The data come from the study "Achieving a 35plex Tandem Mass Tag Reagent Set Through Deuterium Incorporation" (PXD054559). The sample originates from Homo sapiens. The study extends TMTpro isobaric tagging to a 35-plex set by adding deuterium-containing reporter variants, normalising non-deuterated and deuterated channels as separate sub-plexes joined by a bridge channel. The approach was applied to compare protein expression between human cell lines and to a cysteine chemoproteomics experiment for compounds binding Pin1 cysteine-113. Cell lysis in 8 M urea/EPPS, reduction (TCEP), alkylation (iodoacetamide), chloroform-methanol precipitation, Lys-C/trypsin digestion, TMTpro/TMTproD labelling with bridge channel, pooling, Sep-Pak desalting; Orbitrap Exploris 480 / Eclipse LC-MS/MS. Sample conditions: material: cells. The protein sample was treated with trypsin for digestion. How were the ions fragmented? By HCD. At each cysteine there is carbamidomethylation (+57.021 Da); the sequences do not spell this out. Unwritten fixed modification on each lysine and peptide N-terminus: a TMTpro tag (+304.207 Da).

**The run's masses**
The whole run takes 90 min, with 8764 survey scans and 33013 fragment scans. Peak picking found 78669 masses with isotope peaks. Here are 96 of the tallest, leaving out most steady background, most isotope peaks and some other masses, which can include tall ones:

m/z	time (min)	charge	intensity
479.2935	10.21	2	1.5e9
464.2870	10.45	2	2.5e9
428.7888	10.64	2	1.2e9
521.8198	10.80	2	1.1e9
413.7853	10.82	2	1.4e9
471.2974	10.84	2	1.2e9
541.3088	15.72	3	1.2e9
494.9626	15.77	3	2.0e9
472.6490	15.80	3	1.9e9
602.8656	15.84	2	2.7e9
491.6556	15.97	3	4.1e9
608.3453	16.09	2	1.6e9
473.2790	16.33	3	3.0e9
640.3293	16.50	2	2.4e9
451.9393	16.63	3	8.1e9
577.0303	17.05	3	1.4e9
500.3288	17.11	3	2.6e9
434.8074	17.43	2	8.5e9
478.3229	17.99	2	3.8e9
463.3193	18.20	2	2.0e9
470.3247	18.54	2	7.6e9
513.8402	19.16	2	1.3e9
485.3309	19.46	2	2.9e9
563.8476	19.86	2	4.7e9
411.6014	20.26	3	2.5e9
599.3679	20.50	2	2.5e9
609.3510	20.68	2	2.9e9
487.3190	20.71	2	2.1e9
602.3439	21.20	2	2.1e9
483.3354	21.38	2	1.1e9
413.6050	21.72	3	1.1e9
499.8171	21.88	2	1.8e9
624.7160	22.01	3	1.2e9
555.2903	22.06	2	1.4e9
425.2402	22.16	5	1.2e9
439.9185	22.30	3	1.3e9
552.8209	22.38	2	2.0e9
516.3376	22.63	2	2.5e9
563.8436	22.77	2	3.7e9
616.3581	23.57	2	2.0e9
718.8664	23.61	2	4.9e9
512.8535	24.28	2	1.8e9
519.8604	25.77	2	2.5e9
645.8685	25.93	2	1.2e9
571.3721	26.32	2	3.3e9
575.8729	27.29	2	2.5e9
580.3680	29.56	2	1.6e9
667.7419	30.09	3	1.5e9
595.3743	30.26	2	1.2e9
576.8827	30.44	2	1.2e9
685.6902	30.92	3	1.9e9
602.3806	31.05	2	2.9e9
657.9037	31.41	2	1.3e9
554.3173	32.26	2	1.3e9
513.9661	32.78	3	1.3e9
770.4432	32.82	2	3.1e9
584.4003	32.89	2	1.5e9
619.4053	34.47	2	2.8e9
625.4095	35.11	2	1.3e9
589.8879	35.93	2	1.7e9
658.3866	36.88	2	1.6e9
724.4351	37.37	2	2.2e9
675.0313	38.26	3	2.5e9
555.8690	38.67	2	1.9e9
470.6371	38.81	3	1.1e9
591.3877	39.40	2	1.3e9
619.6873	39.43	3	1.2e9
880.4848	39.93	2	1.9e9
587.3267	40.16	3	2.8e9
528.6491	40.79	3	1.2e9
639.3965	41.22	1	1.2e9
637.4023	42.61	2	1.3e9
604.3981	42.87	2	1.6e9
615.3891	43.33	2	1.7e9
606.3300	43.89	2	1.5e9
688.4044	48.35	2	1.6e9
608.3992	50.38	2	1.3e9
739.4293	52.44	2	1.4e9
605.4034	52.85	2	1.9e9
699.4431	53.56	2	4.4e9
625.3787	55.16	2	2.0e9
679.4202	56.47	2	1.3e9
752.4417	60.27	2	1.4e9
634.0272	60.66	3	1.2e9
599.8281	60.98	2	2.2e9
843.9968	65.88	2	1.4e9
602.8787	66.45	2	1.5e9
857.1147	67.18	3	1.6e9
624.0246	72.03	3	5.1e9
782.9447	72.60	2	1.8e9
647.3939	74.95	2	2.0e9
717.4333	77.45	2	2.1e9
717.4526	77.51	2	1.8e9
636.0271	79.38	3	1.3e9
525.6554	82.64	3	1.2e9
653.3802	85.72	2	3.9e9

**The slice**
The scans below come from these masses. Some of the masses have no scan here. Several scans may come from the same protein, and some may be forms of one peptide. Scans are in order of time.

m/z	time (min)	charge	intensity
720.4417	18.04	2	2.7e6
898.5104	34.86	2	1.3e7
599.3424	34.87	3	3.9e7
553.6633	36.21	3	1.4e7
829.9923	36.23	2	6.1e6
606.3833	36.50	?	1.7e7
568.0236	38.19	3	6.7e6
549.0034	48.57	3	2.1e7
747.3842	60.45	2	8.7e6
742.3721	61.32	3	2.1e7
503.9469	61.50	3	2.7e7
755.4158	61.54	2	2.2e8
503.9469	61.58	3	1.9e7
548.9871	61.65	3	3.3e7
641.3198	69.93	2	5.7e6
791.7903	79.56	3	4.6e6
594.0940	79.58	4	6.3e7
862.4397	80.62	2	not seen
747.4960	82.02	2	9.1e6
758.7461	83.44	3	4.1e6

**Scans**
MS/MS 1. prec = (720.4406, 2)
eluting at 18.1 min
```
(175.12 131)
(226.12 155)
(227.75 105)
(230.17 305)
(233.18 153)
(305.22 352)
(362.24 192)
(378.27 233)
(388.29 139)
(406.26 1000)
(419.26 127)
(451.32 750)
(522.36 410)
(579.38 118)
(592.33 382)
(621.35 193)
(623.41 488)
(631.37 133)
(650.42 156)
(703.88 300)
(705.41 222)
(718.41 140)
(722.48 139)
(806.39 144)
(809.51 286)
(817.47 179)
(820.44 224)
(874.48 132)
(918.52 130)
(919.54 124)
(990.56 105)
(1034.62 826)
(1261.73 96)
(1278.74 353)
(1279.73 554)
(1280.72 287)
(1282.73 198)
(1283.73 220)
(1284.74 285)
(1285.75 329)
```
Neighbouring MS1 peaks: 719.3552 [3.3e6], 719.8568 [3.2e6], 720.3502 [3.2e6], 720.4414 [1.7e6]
Best candidate: TPQSVTAK
Reliability: almost certain
Protein: Protein LYRIC (MTDH, Q86UE4)
Fragment matches: internal-PQ at 226.12; tag ion at 305.22; a1 at 378.27; b1 at 406.26; y1 at 451.32; y2 at 522.36; y3 at 623.41; b3 at 631.37; b4 at 718.41; y4 at 722.48; y5 at 809.51; b5 at 817.47; b6 at 918.52; y7 at 1034.62

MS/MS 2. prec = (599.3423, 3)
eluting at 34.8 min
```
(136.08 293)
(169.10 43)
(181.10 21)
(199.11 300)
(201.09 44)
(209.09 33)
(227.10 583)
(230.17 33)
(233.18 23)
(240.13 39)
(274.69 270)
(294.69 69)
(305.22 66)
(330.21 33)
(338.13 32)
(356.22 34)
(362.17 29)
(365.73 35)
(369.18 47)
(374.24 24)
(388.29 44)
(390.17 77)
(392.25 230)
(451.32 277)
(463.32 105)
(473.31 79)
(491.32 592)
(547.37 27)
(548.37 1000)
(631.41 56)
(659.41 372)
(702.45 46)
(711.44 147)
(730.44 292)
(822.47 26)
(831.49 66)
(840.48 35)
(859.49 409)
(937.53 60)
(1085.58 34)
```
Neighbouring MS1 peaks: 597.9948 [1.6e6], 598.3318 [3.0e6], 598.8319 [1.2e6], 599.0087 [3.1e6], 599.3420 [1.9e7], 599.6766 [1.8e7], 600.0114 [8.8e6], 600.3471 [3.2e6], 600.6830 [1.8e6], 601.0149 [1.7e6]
Best candidate: SVPAAEPEYPK
Reliability: almost certain
Protein: Adenylate kinase 2, mitochondrial (AK2, P54819)
Fragment matches: Imm-Y at 136.08; internal-PA at 169.10; internal-EP-CO at 199.11; internal-AE at 201.09; internal-EP-H2O at 209.09; internal-EP at 227.10; internal-PAA at 240.13; y2++ at 274.69; tag ion at 305.22; y3++ at 356.22; internal-PAAE at 369.18; internal-PEY at 390.17; b1 at 392.25; y1 at 451.32; a2 at 463.32; b2-H2O at 473.31; b2 at 491.32; y2 at 548.37; a4 at 631.41; b4 at 659.41; a5 at 702.45; y3 at 711.44; b5 at 730.44; y4-H2O at 822.47; a6 at 831.49; y4 at 840.48; b6 at 859.49; y5 at 937.53; b8 at 1085.58

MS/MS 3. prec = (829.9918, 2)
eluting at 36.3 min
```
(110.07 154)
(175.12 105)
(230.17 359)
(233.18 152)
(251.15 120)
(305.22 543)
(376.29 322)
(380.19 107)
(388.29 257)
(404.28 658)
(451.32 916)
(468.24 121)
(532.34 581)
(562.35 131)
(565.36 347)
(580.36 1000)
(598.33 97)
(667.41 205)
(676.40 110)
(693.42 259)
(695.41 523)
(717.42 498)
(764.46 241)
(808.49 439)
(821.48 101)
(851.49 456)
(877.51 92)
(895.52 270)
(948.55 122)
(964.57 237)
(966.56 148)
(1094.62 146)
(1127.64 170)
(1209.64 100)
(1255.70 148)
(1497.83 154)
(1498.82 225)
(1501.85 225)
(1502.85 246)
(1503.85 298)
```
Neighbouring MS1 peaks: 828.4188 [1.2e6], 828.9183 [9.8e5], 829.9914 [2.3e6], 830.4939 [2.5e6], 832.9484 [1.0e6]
Best candidate: VQYLSAQNK
Reliability: almost certain
Protein: Ecotropic viral integration site 5 protein homolog (EVI5, O60447)
Fragment matches: tag ion at 305.22; a1 at 376.29; b1 at 404.28; y1 at 451.32; b2 at 532.34; y2 at 565.36; a3 at 667.41; y3-NH3 at 676.40; y3 at 693.42; b3 at 695.41; y4 at 764.46; b4 at 808.49; prec-NH3++ at 821.48; y5 at 851.49; b5-H2O at 877.51; b5 at 895.52; b6-H2O at 948.55; y6 at 964.57; b6 at 966.56; b7 at 1094.62; y7 at 1127.64; y8 at 1255.70

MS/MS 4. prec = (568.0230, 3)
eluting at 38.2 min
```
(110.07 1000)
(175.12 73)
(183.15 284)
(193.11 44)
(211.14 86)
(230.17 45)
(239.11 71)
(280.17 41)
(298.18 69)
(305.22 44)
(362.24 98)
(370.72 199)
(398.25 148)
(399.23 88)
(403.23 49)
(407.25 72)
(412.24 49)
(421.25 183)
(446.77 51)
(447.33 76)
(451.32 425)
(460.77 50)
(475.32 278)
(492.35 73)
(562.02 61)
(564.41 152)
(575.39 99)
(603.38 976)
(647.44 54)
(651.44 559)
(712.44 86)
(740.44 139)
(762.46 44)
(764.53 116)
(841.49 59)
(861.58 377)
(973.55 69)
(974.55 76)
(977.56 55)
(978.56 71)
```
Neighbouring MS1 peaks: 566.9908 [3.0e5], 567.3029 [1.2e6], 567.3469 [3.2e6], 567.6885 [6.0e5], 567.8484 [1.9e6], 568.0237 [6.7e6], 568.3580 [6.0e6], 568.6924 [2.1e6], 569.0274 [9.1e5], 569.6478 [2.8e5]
Best candidate: GIQHTPISIK
Reliability: almost certain
Protein: Protein O-linked-mannose beta-1,2-N-acetylglucosaminyltransferase 1 (POMGNT1, Q8WZA1)
Fragment matches: Imm-H at 110.07; internal-PI-CO at 183.15; internal-PI at 211.14; internal-HT at 239.11; internal-PIS-H2O at 280.17; internal-PIS at 298.18; tag ion at 305.22; b1 at 362.24; b4++ at 370.72; b5-H2O++ at 412.24; b5++ at 421.25; a2 at 447.33; y1 at 451.32; b6-H2O++ at 460.77; b2 at 475.32; prec-H2O+++ at 562.02; y2 at 564.41; a3 at 575.39; b3 at 603.38; y3 at 651.44; a4 at 712.44; b4 at 740.44; y4 at 764.53; b5 at 841.49; y5 at 861.58

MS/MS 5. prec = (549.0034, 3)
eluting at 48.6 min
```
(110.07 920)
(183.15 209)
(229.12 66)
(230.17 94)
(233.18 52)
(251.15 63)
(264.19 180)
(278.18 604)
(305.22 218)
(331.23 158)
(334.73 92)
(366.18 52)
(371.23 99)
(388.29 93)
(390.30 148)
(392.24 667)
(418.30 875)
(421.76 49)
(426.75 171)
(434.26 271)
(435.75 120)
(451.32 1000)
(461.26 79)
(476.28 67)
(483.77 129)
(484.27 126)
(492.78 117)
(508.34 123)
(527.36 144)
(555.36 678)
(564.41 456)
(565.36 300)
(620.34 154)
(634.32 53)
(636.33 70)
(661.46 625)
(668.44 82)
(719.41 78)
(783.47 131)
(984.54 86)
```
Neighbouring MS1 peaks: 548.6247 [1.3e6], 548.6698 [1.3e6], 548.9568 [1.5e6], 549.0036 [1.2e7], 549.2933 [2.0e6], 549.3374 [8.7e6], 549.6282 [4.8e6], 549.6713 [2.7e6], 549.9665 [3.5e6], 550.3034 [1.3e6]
Best candidate: LHLDSNPLK
Reliability: almost certain
Protein: Scm-like with four MBT domains protein 1 (SFMBT1, Q9UHJ3)
Fragment matches: Imm-H at 110.07; internal-LD at 229.12; internal-HL at 251.15; b2++ at 278.18; tag ion at 305.22; y3++ at 331.23; b3++ at 334.73; internal-HLD at 366.18; a1 at 390.30; b4++ at 392.24; b1 at 418.30; b5-H2O++ at 426.75; b5++ at 435.75; y1 at 451.32; b6-H2O++ at 483.77; b6-NH3++ at 484.27; b6++ at 492.78; a2 at 527.36; b2 at 555.36; y2 at 564.41; y3 at 661.46; b3 at 668.44; b4 at 783.47; b6 at 984.54

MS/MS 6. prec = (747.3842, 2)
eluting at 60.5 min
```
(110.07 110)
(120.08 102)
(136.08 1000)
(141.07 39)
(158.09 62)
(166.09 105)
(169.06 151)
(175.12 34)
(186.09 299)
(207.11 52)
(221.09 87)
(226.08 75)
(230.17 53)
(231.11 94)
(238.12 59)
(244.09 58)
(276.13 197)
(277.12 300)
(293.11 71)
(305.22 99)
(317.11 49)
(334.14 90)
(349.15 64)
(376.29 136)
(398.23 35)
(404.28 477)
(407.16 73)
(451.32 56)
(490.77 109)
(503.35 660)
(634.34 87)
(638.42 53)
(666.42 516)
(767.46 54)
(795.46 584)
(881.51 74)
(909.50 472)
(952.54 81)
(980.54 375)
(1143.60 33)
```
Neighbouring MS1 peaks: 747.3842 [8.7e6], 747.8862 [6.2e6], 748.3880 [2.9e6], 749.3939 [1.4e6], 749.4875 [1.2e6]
Best candidate: VVYENAYGQF
Reliability: almost certain
Protein: Thioredoxin reductase 1, cytoplasmic (TXNRD1, Q16881)
Fragment matches: Imm-F at 120.08; Imm-Y at 136.08; internal-NA-CO at 158.09; y1 at 166.09; internal-NA at 186.09; internal-YG at 221.09; internal-EN-H2O at 226.08; internal-EN at 244.09; y2-H2O at 276.13; y2-NH3 at 277.12; internal-YE at 293.11; tag ion at 305.22; y3-NH3 at 334.14; internal-NAY at 349.15; a1 at 376.29; b1 at 404.28; internal-YEN at 407.16; b2 at 503.35; a3 at 638.42; b3 at 666.42; a4 at 767.46; b4 at 795.46; a5 at 881.51; b5 at 909.50; a6 at 952.54; b6 at 980.54; b7 at 1143.60

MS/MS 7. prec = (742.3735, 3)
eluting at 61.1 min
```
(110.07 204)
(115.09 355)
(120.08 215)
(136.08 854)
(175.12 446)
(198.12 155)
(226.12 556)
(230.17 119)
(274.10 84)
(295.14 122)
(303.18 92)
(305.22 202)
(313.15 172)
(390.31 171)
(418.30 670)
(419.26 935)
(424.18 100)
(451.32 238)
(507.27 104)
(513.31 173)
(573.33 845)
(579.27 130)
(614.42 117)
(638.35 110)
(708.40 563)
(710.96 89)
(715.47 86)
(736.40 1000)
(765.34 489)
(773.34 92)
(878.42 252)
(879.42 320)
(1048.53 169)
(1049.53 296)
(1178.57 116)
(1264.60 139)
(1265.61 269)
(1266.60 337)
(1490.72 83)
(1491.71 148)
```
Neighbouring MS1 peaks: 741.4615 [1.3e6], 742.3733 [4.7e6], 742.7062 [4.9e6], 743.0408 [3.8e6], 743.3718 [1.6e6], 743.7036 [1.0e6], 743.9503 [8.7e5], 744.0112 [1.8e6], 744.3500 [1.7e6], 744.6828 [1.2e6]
Best candidate: NPGYPQSEGLLGECMIR
Reliability: almost certain
Protein: Endophilin-A2 (SH3GL1, Q99961)
Fragment matches: Imm-Y at 136.08; y1 at 175.12; internal-PQ-CO at 198.12; internal-PQ at 226.12; internal-SEG at 274.10; internal-PQS-H2O at 295.14; tag ion at 305.22; internal-PQS at 313.15; b1 at 419.26; b3 at 573.33; y4 at 579.27; a4 at 708.40; b4 at 736.40; y6 at 765.34; y7 at 878.42; b7 at 1048.53; y11 at 1264.60

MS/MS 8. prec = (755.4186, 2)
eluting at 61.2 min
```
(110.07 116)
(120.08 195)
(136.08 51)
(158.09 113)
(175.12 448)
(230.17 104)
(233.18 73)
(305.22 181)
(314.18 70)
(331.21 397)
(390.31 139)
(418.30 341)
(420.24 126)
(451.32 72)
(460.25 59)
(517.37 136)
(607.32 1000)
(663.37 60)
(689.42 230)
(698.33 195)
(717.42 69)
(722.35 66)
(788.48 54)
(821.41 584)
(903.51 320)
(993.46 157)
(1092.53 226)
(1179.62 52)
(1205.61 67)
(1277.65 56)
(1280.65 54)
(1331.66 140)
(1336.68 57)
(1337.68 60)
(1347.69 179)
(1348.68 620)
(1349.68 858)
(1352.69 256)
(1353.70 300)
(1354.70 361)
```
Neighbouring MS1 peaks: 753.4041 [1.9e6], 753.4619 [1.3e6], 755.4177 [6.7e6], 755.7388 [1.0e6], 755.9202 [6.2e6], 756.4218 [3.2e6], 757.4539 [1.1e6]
Best candidate: LVGDVDFEGVR
Reliability: almost certain
Protein: Bifunctional methylenetetrahydrofolate dehydrogenase/cyclohydrolase, mitochondrial (MTHFD2, P13995)
Fragment matches: Imm-F at 120.08; y1-NH3 at 158.09; y1 at 175.12; tag ion at 305.22; y3-NH3 at 314.18; y3 at 331.21; a1 at 390.31; b1 at 418.30; y4 at 460.25; b2 at 517.37; y5 at 607.32; b4 at 689.42; y6 at 722.35; b5 at 788.48; y7 at 821.41; b6 at 903.51; y9 at 993.46; y10 at 1092.53; b8 at 1179.62

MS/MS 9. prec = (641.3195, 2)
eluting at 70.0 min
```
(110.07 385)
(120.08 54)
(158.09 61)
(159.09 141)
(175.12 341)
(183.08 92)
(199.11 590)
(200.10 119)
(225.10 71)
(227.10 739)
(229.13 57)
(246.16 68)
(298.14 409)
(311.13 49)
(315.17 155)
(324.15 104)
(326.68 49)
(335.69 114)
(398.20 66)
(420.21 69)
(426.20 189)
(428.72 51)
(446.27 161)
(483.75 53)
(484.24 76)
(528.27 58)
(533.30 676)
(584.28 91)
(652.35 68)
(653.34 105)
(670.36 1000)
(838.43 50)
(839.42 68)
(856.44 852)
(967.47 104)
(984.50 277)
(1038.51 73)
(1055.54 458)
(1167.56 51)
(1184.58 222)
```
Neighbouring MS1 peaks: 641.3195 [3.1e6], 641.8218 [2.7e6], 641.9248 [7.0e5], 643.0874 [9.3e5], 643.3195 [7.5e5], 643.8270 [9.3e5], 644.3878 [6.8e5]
Best candidate: no confident match

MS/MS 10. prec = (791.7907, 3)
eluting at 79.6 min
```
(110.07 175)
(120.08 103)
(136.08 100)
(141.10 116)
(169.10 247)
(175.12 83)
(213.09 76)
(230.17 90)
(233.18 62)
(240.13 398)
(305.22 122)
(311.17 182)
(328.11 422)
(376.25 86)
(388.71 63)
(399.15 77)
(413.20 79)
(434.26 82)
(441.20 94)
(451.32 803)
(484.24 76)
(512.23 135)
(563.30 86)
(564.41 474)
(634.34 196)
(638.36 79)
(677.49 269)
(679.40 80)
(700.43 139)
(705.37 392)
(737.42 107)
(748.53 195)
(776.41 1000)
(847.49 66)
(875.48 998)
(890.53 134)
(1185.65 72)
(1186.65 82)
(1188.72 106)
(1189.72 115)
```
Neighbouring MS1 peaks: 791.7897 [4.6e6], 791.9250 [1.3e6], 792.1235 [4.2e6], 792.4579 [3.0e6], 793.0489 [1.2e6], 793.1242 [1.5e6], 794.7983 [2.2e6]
Best candidate: EEAAAVPAAAPDDLALLK
Reliability: almost certain
Protein: Protein LYRIC (MTDH, Q86UE4)
Fragment matches: internal-PA-CO at 141.10; internal-PA at 169.10; internal-PD at 213.09; internal-PAA at 240.13; tag ion at 305.22; internal-PAAA at 311.17; internal-PDD at 328.11; internal-APDD at 399.15; b1 at 434.26; internal-PDDL at 441.20; y1 at 451.32; internal-PDDLA at 512.23; b2 at 563.30; y2 at 564.41; b3 at 634.34; y3 at 677.49; b4 at 705.37; y4 at 748.53; b5 at 776.41; a6 at 847.49; b6 at 875.48; b10 at 1185.65; b10 13C at 1186.65; y8 at 1188.72; y8 13C at 1189.72

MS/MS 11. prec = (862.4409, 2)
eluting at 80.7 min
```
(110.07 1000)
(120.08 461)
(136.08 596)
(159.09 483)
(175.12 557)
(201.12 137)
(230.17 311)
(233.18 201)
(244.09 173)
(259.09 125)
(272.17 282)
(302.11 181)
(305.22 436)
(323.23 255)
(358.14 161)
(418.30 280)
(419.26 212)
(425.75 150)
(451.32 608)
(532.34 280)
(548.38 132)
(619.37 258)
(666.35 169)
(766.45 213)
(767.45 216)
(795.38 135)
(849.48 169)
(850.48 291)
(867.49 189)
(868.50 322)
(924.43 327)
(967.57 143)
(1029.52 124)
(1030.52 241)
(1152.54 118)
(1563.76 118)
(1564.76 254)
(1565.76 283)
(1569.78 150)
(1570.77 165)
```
Best candidate: no confident match

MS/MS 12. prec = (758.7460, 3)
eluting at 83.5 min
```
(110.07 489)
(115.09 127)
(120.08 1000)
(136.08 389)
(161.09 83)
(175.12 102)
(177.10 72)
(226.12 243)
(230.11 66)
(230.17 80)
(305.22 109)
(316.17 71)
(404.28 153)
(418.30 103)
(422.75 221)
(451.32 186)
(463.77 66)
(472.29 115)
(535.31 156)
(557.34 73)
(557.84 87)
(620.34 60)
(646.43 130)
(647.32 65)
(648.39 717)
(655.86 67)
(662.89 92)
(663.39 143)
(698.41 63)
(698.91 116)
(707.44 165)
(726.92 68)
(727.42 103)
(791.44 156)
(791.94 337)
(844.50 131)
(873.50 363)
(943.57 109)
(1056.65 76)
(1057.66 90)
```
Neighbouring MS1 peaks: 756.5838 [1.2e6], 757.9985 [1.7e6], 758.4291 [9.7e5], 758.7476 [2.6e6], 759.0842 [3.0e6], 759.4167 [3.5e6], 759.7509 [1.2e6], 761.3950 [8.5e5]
Best candidate: VVGFHVLGPNAGEVTQGFAA
Reliability: almost certain
Protein: Thioredoxin reductase 1, cytoplasmic (TXNRD1, Q16881)
Fragment matches: Imm-H at 110.07; Imm-F at 120.08; y2 at 161.09; internal-TQ at 230.11; tag ion at 305.22; b1 at 404.28; b5++ at 422.75; b6++ at 472.29; b8++ at 557.34; b8++ 13C at 557.84; b10++ at 662.89; b10++ 13C at 663.39; b11++ at 698.41; b4 at 707.44; b12++ at 726.92; b12++ 13C at 727.42; b13++ at 791.44; b5 at 844.50; b6 at 943.57; b7 at 1056.65; b7 13C at 1057.66

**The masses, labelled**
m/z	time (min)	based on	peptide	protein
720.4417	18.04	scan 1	TPQSVTAK	MTDH
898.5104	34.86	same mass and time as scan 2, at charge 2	SVPAAEPEYPK	AK2
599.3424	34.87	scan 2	SVPAAEPEYPK	AK2
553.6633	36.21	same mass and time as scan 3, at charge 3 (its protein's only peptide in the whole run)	VQYLSAQNK	EVI5 (rests on one peptide)
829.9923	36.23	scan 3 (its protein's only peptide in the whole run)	VQYLSAQNK	EVI5 (rests on one peptide)
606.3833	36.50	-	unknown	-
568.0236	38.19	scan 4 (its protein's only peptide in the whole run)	GIQHTPISIK	POMGNT1 (rests on one peptide)
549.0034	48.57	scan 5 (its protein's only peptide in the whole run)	LHLDSNPLK	SFMBT1 (rests on one peptide)
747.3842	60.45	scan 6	VVYENAYGQF	TXNRD1
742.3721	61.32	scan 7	NPGYPQSEGLLGECMIR	SH3GL1
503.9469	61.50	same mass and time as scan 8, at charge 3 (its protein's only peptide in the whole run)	LVGDVDFEGVR	MTHFD2 (rests on one peptide)
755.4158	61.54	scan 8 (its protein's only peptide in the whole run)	LVGDVDFEGVR	MTHFD2 (rests on one peptide)
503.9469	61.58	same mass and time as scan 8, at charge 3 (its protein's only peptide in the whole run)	LVGDVDFEGVR	MTHFD2 (rests on one peptide)
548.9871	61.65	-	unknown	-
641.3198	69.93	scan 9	unknown	-
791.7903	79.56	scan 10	EEAAAVPAAAPDDLALLK	MTDH
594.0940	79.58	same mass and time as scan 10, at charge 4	EEAAAVPAAAPDDLALLK	MTDH
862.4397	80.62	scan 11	unknown	-
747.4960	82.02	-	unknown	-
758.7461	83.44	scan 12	VVGFHVLGPNAGEVTQGFAA	TXNRD1

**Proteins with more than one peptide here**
- Scans 1 and 10: 2 peptides of Protein LYRIC (MTDH, Q86UE4). These scans cover residues 90-107 and 143-150 of its 582 residues.
- Scans 6 and 12: 2 peptides of Thioredoxin reductase 1, cytoplasmic (TXNRD1, Q16881). These scans cover residues 275-284 and 585-604 of its 649 residues.